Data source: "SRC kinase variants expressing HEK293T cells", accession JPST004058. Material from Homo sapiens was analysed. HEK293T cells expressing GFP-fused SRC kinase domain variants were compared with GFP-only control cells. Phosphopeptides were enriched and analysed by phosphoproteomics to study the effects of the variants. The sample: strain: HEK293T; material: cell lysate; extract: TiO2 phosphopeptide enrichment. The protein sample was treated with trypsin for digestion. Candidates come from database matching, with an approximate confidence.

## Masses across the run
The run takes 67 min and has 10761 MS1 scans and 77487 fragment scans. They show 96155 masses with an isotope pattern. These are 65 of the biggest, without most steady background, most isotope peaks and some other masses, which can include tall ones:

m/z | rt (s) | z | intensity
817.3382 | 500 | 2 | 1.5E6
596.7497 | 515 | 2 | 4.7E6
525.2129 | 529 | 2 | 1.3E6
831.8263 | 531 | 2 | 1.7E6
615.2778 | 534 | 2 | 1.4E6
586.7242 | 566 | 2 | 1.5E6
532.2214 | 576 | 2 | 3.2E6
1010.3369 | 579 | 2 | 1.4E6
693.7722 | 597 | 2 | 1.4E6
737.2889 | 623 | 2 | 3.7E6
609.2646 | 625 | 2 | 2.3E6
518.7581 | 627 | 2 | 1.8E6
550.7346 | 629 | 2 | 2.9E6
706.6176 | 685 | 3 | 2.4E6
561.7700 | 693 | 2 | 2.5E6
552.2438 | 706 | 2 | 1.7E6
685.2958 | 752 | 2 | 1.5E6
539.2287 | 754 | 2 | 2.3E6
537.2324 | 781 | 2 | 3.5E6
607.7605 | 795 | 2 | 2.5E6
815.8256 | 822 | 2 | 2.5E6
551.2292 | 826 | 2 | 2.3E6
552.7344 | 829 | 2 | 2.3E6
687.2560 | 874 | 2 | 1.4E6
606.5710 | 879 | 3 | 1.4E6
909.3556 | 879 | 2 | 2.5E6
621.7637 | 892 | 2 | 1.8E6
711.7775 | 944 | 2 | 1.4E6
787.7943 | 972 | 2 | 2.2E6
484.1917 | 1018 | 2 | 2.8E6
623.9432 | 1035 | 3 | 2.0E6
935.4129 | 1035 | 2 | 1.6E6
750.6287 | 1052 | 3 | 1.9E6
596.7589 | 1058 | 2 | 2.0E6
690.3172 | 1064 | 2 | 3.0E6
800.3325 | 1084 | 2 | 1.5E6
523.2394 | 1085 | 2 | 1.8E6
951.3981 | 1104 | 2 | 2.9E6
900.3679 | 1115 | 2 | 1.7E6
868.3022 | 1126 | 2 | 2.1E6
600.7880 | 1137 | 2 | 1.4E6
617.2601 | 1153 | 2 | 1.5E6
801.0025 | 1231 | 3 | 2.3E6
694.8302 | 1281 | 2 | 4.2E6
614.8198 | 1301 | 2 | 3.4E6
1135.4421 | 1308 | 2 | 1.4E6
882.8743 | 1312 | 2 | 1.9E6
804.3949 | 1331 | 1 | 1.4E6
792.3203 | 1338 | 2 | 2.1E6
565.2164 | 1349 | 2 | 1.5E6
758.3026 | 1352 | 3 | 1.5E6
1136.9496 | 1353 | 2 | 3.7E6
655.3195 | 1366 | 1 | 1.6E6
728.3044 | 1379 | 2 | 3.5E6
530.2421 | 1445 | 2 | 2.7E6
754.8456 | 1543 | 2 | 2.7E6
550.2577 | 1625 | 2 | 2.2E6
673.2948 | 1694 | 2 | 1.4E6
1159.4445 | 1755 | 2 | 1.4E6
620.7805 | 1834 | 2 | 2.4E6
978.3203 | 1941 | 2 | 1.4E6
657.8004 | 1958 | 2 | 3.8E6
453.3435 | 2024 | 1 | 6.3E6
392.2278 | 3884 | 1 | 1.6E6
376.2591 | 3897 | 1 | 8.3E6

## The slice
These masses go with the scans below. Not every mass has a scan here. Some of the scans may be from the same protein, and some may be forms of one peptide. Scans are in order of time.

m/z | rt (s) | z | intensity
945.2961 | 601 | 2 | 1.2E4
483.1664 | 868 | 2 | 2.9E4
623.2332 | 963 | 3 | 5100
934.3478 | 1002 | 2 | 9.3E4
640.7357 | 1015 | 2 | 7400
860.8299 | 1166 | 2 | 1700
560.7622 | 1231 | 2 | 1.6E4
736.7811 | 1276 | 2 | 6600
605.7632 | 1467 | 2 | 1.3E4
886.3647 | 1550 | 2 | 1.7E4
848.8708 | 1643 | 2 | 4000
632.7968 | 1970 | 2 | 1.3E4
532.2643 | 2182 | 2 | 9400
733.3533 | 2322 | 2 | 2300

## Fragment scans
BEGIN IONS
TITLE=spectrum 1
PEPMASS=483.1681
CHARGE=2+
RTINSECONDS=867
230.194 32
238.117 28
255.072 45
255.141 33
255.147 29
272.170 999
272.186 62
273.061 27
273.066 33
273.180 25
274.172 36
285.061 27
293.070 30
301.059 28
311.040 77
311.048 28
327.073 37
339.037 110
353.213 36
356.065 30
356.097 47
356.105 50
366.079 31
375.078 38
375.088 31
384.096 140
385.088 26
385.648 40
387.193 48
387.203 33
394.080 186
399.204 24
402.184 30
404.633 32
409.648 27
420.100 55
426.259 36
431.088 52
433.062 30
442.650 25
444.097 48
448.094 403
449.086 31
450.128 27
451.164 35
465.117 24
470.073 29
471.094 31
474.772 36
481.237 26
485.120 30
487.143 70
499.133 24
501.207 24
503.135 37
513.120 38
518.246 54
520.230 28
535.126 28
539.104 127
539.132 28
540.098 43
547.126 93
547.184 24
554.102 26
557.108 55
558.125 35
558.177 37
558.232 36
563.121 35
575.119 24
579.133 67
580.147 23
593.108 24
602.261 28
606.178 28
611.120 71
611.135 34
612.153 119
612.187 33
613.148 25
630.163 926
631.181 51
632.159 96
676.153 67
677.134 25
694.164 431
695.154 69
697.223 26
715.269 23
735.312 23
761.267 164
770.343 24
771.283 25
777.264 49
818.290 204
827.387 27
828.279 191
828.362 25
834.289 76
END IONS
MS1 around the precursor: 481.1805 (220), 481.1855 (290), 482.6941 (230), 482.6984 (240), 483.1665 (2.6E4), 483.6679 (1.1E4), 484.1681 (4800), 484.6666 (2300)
Peak annotations:
272.170  y_2
387.203  y_3
518.246  y_4
761.267  y_5
818.290  y_6
409.648  y_6^2
448.094  b_3
579.133  b_4
694.164  b_5
255.147  y_2-NH3
501.207  y_4-NH3
384.096  b_3-CH4SO
630.163  b_5-CH4SO
676.153  b_5-H2O
420.100  a_3
451.164  precursor-CH4SO^2
547.126  int. GY[Phospho]MD
Peptide candidates:
1. M[Oxidation]GY[Phospho]MDPR: almost certain
Source protein: Splicing factor, proline- and glutamine-rich (SFPQ, P23246)

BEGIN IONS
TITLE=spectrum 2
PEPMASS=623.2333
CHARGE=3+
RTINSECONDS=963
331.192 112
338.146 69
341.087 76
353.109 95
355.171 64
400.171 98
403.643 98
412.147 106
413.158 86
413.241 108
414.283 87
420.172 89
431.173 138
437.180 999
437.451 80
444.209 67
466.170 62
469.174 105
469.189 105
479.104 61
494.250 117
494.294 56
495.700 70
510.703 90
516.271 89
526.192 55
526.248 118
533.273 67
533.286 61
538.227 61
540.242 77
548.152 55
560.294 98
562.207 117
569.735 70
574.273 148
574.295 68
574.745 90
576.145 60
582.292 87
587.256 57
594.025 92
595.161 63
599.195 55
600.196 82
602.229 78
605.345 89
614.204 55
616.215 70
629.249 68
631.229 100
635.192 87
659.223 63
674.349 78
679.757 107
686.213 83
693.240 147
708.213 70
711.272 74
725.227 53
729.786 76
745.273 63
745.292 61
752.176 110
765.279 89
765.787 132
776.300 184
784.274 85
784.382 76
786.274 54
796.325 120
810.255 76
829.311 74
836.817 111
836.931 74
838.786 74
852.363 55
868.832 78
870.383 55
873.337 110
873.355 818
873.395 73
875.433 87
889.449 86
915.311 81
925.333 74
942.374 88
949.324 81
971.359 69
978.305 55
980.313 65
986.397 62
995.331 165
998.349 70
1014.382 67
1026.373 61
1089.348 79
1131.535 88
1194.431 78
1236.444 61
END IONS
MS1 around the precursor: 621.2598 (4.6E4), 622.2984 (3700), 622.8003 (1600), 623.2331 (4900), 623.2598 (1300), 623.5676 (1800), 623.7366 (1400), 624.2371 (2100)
Peak annotations:
533.273  y_6
776.300  y_7
873.355  y_8
437.180  y_8^2
868.832  y_18^2
431.173  b_6
562.207  b_7
995.331  b_11
971.359  y_9-NH3
413.158  b_6-H2O
659.223  b_8-NH3
978.305  b_11-NH3
Peptide candidates:
1. MGGGGAMNM[Oxidation]GDPY[Phospho]GSGGQK: more likely than not
2. MGGGGAM[Oxidation]NMGDPY[Phospho]GSGGQK: less likely
Source protein: Splicing factor, proline- and glutamine-rich (SFPQ, P23246)

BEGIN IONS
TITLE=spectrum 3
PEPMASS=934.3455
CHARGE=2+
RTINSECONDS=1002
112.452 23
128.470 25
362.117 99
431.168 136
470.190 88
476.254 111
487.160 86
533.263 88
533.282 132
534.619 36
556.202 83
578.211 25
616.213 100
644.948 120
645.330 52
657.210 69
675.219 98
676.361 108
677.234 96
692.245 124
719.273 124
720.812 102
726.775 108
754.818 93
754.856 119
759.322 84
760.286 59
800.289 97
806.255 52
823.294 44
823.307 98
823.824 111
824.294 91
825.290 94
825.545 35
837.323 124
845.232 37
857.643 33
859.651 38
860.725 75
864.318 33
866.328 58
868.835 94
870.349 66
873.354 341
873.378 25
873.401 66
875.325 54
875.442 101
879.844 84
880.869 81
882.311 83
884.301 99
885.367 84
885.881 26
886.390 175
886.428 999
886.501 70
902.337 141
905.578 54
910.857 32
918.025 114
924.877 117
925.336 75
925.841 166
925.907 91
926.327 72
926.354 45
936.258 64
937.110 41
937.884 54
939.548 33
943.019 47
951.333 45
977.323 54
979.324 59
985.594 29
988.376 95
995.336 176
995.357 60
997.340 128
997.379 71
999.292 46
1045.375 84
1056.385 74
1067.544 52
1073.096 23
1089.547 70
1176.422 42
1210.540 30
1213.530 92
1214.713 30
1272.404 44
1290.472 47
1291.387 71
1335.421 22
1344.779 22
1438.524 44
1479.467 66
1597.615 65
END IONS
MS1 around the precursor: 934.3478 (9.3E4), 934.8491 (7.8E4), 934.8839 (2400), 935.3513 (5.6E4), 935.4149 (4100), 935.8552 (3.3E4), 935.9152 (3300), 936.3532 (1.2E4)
Peak annotations:
476.254  y_5
533.263  y_6
873.354  y_8
988.376  y_9
1176.422  y_11
1290.472  y_12
719.273  y_13^2
868.835  y_18^2
431.168  b_6
578.211  b_7
692.245  b_8
823.294  b_9
995.336  b_11
1335.421  b_13
1479.467  b_15
675.219  b_8-NH3
806.255  b_9-NH3
977.323  b_11-H2O
885.367  precursor-H3PO4^2
925.336  precursor-H2O^2
925.841  precursor-NH3^2
Peptide candidates:
1. MGGGGAM[Oxidation]NMGDPY[Phospho]GSGGQK: almost certain
Source protein: Splicing factor, proline- and glutamine-rich (SFPQ, P23246)

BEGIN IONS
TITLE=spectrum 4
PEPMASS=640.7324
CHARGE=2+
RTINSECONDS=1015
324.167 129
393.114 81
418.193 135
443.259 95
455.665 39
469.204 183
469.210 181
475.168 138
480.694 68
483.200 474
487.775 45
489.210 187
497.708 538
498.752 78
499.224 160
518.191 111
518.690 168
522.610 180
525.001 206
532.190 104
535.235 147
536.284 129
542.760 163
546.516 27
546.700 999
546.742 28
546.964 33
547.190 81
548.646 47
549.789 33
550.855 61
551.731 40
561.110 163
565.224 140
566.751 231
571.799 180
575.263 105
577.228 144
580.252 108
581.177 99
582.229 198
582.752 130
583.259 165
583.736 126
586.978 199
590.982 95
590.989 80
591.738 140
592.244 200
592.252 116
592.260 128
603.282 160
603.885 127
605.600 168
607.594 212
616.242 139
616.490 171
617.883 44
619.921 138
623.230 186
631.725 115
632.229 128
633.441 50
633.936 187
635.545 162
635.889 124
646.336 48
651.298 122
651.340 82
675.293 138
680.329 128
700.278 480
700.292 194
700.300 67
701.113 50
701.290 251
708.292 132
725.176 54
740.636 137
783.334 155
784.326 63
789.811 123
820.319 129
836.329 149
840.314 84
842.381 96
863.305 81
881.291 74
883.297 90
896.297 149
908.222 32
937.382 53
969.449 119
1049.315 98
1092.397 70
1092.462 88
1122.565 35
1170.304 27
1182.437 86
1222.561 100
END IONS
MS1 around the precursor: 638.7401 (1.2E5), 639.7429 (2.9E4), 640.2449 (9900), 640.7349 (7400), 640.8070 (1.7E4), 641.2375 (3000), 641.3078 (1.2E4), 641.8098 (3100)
Peak annotations:
475.168  y_3
532.190  y_4
700.278  y_6
881.291  y_7
518.191  y_9^2
1092.397  y_10
546.700  y_10^2
581.177  b_6
1049.315  b_10
937.382  y_9-H3PO4
469.204  y_9-H3PO4^2
497.708  y_10-H3PO4^2
483.200  b_6-H3PO4
580.252  b_7-H3PO4
651.298  b_8-H3PO4
591.738  precursor-H3PO4^2
631.725  precursor-H2O^2
393.114  int. GPGT[Phospho]
592.244  precursor-H3PO4^2 M+1
632.229  precursor-H2O^2 M+1
Peptide candidates:
1. GMGPGT[Phospho]PAGY[Phospho]GR: almost certain
Source protein: Splicing factor, proline- and glutamine-rich (SFPQ, P23246)

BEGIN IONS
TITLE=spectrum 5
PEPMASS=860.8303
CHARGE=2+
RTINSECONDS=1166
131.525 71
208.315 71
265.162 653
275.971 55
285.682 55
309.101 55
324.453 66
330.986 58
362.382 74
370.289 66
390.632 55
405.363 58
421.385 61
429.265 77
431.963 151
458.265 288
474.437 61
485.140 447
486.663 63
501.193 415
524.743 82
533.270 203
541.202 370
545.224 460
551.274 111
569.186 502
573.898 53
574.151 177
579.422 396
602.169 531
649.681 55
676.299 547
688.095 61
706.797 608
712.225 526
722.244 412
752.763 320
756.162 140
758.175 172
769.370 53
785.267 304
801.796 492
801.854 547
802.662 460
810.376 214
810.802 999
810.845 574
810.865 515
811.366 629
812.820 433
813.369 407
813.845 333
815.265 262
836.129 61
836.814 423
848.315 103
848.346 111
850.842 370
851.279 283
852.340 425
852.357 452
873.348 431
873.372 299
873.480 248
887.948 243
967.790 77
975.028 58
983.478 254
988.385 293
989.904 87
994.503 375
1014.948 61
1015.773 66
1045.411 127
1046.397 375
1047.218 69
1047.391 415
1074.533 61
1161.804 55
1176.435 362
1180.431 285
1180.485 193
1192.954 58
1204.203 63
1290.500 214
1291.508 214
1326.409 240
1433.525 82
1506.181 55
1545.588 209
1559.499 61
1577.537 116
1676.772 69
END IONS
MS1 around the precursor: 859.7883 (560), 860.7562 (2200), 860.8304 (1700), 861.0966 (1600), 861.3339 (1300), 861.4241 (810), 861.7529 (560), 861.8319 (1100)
Compared with scan 3, the neutral mass is about 147.03 Da lighter. The peaks in common include that scan's y_6, y_8, y_9, y_11 and y_12. Shifted by that mass: scan 3's b_8 to 545.224 (b_7 here), b_11 to 848.315 (b_10 here).
Peak annotations:
533.270  y_6
873.348  y_8
988.385  y_9
1045.411  y_10
1176.435  y_11
1290.500  y_12
545.224  b_7
848.315  b_10
1291.508  y_12 M+1
Peptide candidates:
1. GGGGAMNMGDPY[Phospho]GSGGQK: highly likely
Source protein: Splicing factor, proline- and glutamine-rich (SFPQ, P23246)

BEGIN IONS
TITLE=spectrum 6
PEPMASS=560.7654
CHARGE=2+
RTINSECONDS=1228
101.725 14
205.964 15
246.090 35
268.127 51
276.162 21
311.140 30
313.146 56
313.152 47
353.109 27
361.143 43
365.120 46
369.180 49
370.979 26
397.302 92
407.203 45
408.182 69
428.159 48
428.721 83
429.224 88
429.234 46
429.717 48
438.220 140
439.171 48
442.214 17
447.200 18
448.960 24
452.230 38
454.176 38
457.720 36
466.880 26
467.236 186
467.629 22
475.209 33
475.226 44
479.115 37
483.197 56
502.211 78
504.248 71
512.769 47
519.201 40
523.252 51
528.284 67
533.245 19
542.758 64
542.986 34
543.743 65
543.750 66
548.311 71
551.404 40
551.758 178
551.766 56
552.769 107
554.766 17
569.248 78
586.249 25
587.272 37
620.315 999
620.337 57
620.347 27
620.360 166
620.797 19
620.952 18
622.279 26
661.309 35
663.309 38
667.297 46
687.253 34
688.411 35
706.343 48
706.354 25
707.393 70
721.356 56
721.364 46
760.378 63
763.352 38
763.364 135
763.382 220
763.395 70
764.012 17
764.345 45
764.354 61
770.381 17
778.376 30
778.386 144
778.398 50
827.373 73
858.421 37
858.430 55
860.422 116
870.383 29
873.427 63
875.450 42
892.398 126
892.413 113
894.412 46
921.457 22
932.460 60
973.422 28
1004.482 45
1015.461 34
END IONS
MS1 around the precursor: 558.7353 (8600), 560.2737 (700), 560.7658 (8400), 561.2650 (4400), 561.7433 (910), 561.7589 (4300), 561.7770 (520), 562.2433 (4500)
Against scan 4, this peptide measures about 159.93 Da lighter. Moved by the same mass, divided by the ion's charge: scan 4's y_7 to 721.364, y_9^2 to 438.220, y_10 to 932.460.
Peak annotations:
452.230  y_4
620.315  y_6
721.364  y_7
778.386  y_8
875.450  y_9
438.220  y_9^2
932.460  y_10
246.090  b_3
760.378  y_8-H2O
858.421  y_9-NH3
429.224  y_9-H2O^2
429.717  y_9-NH3^2
457.720  y_10-H2O^2
523.252  y_11-H2O^2
483.197  b_6-H2O
551.758  precursor-H2O^2
313.152  int. GPGT
Peptide candidates:
1. GMGPGTPAGYGR: almost certain
Source protein: Splicing factor, proline- and glutamine-rich (SFPQ, P23246)

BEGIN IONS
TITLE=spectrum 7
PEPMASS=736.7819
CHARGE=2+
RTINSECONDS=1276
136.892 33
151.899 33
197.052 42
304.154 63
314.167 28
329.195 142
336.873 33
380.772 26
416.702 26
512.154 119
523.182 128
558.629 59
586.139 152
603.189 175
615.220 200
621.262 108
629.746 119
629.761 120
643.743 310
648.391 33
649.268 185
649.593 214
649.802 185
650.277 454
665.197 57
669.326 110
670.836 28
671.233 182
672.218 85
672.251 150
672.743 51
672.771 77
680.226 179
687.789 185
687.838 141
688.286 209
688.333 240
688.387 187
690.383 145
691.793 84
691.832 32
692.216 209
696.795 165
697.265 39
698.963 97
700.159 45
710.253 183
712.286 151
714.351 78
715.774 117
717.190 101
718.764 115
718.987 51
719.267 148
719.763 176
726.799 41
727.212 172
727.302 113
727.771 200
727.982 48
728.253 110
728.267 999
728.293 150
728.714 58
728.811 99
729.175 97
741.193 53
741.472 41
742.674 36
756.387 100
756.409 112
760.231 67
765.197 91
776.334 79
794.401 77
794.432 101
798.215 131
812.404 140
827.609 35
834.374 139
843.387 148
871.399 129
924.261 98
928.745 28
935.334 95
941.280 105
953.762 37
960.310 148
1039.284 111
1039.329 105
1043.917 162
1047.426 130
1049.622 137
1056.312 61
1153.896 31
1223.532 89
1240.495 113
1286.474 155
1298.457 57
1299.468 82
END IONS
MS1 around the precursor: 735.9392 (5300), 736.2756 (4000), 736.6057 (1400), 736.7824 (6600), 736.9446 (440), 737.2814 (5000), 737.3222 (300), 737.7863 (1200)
Peak annotations:
669.326  y_5
871.399  y_7
615.220  y_9^2
1286.474  y_10
643.743  y_10^2
717.190  b_5
941.280  b_7
1056.312  b_8
1298.457  b_10
687.789  precursor-H3PO4^2
727.771  precursor-H2O^2
728.267  precursor-NH3^2
688.286  precursor-H3PO4^2 M+1
1299.468  b_10 M+1
Peptide candidates:
1. WGDY[Phospho]DSHDIER: almost certain
Source protein: Pre-mRNA-processing-splicing factor 8 (PRPF8, Q6P2Q9)

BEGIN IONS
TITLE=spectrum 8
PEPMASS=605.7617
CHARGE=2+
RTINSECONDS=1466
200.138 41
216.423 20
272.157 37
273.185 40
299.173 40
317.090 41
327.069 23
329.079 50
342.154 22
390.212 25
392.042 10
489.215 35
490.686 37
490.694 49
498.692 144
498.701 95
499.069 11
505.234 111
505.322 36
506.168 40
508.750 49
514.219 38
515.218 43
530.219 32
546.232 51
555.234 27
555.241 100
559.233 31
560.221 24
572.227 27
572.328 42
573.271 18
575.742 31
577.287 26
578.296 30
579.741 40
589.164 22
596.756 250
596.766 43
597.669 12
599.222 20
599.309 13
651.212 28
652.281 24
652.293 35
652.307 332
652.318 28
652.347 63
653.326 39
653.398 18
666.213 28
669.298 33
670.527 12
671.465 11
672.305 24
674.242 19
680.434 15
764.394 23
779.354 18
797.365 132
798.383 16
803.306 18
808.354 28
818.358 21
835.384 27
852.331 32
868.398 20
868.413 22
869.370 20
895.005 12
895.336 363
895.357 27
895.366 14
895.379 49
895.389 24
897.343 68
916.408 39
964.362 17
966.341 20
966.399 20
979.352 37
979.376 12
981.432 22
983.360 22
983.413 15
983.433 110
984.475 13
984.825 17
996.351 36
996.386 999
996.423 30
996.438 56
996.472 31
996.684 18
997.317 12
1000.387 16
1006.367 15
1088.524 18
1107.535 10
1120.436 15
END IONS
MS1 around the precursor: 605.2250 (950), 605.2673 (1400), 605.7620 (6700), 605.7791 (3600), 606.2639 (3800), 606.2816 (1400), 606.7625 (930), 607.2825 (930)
Peak annotations:
390.212  y_3
505.234  y_4
652.307  y_5
895.336  y_6
996.386  y_7
498.692  y_7^2
555.234  y_8^2
979.352  y_7-NH3
546.232  y_8-H2O^2
803.306  b_6-H2O
596.756  precursor-H2O^2
Peptide candidates:
1. TITY[Phospho]FDSQR: almost certain
Source protein: Sentrin-specific protease 3 (SENP3, Q9H4L4)

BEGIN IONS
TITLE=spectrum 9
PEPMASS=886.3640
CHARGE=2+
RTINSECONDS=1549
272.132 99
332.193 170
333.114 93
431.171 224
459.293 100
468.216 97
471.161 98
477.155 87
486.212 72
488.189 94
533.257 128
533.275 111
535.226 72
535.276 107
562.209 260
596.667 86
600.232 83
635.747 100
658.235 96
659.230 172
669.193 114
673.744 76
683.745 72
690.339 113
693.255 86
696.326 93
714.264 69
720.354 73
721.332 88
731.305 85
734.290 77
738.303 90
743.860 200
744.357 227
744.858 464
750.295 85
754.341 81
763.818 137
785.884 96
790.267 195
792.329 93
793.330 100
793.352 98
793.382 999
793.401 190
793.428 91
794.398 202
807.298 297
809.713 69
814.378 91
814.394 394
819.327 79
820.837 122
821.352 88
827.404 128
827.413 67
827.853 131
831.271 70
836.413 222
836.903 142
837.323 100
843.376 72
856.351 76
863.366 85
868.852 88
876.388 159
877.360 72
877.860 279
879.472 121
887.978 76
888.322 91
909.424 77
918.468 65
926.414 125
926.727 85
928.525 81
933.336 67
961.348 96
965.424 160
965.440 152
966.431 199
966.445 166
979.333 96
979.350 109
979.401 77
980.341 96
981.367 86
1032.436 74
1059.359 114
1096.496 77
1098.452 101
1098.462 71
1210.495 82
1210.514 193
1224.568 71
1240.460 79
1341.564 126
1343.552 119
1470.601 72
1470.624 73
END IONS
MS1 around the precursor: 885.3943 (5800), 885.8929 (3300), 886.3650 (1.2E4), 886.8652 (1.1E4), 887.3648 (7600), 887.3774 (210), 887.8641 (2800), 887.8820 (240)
Compared with scan 3, this peptide measures about 95.96 Da lighter. The peaks in common include that scan's b_6 and y_6. Shifted by that mass, divided by the ion's charge: that scan's y_18^2 to 820.837.
Peak annotations:
332.193  y_3
533.275  y_6
696.326  y_7
793.382  y_8
965.440  y_10
1210.514  y_12
1341.564  y_13
763.818  y_16^2
792.329  y_17^2
820.837  y_18^2
431.171  b_6
562.209  b_7
807.298  b_9
979.350  b_11
658.235  b_8-H2O
659.230  b_8-NH3
790.267  b_9-NH3
961.348  b_11-H2O
1059.359  b_12-NH3
877.360  precursor-H2O^2
877.860  precursor-NH3^2
966.445  y_10 M+1
Peptide candidates:
1. MGGGGAMNMGDPYGSGGQK: almost certain
Source protein: Splicing factor, proline- and glutamine-rich (SFPQ, P23246)

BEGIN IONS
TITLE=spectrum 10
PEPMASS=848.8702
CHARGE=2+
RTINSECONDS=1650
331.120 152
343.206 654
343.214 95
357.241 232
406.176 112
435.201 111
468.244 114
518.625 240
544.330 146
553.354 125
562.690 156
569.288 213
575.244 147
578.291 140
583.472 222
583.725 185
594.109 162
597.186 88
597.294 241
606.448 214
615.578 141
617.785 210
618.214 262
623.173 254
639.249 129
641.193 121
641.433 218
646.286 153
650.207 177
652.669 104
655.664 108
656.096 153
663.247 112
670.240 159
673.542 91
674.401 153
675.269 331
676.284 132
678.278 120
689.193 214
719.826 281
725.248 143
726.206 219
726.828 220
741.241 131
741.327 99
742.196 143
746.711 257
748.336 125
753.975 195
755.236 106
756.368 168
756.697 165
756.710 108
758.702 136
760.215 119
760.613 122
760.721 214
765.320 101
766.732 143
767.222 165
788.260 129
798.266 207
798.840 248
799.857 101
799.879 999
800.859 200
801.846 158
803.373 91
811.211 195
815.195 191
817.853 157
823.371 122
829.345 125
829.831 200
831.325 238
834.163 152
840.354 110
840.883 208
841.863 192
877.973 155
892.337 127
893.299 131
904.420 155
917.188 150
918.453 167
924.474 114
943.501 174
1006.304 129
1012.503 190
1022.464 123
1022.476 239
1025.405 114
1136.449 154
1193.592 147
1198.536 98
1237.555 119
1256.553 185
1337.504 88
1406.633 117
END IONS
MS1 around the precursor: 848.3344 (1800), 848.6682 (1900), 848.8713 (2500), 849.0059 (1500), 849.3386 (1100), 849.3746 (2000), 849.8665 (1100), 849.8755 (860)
Peak annotations:
343.206  y_3
1022.464  y_10
617.785  y_12^2
646.286  y_13^2
719.826  y_14^2
748.336  y_15^2
406.176  b_5
675.269  b_8
829.345  b_10
924.474  y_10-H3PO4
1193.592  y_13-H3PO4
597.294  y_13-H3PO4^2
756.368  y_17-H3PO4^2
1256.553  b_15-H3PO4
799.879  precursor-H3PO4^2
840.354  precursor-NH3^2
Peptide candidates:
1. SGGGFGPDPGS[Phospho]GTTVPAR: about even
2. SGGGFGPDPGSGT[Phospho]TVPAR: less likely
3. SGGGFGPDPGSGTT[Phospho]VPAR: less likely
Source protein: Sentrin-specific protease 3 (SENP3, Q9H4L4)

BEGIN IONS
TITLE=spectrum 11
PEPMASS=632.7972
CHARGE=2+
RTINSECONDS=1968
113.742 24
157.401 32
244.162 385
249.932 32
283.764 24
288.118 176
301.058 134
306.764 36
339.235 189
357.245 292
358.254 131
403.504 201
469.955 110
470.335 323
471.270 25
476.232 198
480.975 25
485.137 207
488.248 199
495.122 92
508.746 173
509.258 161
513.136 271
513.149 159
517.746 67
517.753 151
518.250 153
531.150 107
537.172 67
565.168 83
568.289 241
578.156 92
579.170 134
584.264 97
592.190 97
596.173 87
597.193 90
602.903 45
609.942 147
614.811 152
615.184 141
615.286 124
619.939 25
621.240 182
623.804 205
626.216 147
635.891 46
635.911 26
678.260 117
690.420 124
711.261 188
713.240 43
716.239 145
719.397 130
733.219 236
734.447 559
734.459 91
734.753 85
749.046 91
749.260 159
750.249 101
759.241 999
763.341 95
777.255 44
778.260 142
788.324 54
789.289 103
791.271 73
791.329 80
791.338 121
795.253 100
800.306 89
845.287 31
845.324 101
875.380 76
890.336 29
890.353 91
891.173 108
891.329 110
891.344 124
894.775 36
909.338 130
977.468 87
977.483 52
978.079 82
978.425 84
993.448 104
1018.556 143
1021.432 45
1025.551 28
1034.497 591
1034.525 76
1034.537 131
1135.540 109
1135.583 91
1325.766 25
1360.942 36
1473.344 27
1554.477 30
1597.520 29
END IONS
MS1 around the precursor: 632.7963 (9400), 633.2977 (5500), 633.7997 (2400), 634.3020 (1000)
Peak annotations:
244.162  y_2
357.245  y_3
470.335  y_4
734.447  y_6
977.468  y_7
1034.497  y_8
517.753  y_8^2
1135.540  y_9
288.118  b_3
531.150  b_4
795.253  b_6
1021.432  b_8
508.746  y_8-H2O^2
513.136  b_4-H2O
777.255  b_6-H2O
890.336  b_7-H2O
565.168  int. GY[Phospho]TY
518.250  y_8^2 M+1
Peptide candidates:
1. ETGY[Phospho]TYILPK: almost certain
Source protein: Pre-mRNA-processing-splicing factor 8 (PRPF8, Q6P2Q9)

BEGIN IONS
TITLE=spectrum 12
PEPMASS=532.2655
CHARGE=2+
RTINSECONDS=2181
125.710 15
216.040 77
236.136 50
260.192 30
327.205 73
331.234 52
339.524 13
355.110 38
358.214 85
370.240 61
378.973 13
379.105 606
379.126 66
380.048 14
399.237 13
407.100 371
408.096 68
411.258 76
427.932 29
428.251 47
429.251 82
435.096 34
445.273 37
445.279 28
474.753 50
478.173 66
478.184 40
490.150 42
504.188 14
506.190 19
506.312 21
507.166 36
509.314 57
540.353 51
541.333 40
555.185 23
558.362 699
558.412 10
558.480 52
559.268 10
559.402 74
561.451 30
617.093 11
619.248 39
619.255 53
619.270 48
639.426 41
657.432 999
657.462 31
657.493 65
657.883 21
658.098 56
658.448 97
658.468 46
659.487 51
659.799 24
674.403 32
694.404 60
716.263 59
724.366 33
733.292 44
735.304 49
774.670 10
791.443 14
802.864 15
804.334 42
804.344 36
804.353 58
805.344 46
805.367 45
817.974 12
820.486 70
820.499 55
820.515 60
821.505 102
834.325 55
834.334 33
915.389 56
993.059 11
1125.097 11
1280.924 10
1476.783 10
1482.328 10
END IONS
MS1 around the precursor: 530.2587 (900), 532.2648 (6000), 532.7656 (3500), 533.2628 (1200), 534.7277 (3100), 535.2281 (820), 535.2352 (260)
Peak annotations:
260.192  y_2
331.234  y_3
445.279  y_4
558.362  y_5
657.432  y_6
820.499  y_7
407.100  b_2
619.255  b_4
733.292  b_5
804.334  b_6
428.251  y_4-NH3
541.333  y_5-NH3
716.263  b_5-NH3
216.040  a_1
379.105  a_2
478.173  a_3
327.205  int. VLN
Peptide candidates:
1. Y[Phospho]YVLNALK: almost certain
Source protein: Pre-mRNA-processing-splicing factor 8 (PRPF8, Q6P2Q9)

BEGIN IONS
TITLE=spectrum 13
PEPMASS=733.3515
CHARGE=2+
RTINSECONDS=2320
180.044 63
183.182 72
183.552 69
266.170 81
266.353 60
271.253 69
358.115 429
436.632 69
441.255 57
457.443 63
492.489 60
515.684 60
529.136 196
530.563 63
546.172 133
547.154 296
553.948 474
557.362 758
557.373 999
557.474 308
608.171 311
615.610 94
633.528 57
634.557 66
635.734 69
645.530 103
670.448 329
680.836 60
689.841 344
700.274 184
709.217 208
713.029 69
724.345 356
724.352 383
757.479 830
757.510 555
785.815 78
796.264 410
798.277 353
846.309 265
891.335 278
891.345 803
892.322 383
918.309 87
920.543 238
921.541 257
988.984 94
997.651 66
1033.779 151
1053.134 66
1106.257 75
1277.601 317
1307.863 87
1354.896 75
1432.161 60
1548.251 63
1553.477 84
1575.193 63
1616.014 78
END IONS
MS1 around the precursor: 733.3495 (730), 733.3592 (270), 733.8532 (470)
Peak annotations:
557.362  y_5
670.448  y_6
757.479  y_7
920.543  y_8
1277.601  y_10
689.841  y_11^2
709.217  b_5
796.264  b_6
680.836  y_11-H2O^2
529.136  b_4-NH3
891.335  b_7-H2O
892.322  b_7-NH3
724.345  precursor-H2O^2
608.171  int. Y[Phospho]NYS
921.541  y_8 M+1
Peptide candidates:
1. STY[Phospho]NYSLPITVK: highly likely
Source protein: General transcription factor 3C polypeptide 5 (GTF3C5, Q9Y5Q8)

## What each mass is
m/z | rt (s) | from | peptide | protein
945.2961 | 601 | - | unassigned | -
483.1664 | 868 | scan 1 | M[Oxidation]GY[Phospho]MDPR | SFPQ
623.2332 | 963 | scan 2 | MGGGGAMNM[Oxidation]GDPY[Phospho]GSGGQK (site uncertain) | SFPQ
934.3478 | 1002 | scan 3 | MGGGGAM[Oxidation]NMGDPY[Phospho]GSGGQK | SFPQ
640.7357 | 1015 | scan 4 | GMGPGT[Phospho]PAGY[Phospho]GR | SFPQ
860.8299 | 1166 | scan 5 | GGGGAMNMGDPY[Phospho]GSGGQK | SFPQ
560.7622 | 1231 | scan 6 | GMGPGTPAGYGR | SFPQ
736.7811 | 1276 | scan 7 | WGDY[Phospho]DSHDIER | PRPF8
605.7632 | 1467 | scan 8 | TITY[Phospho]FDSQR | SENP3
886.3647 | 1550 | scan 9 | MGGGGAMNMGDPYGSGGQK | SFPQ
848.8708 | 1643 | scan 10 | SGGGFGPDPGS[Phospho]GTTVPAR (site uncertain) | SENP3
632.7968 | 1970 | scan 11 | ETGY[Phospho]TYILPK | PRPF8
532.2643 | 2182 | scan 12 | Y[Phospho]YVLNALK | PRPF8
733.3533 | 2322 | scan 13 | STY[Phospho]NYSLPITVK | GTF3C5

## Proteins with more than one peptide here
- Scans 1, 2, 3, 4, 5, 6 and 9: 4 peptides of Splicing factor, proline- and glutamine-rich (SFPQ, P23246). These scans cover residues 600-606, 612-630 and 682-693 of its 707 residues.
- Scans 7, 11 and 12: 3 peptides of Pre-mRNA-processing-splicing factor 8 (PRPF8, Q6P2Q9). These scans cover residues 453-460, 1668-1678 and 2099-2108 of its 2335 residues.
- Scans 8 and 10: 2 peptides of Sentrin-specific protease 3 (SENP3, Q9H4L4). These scans cover residues 44-61 and 477-485 of its 574 residues.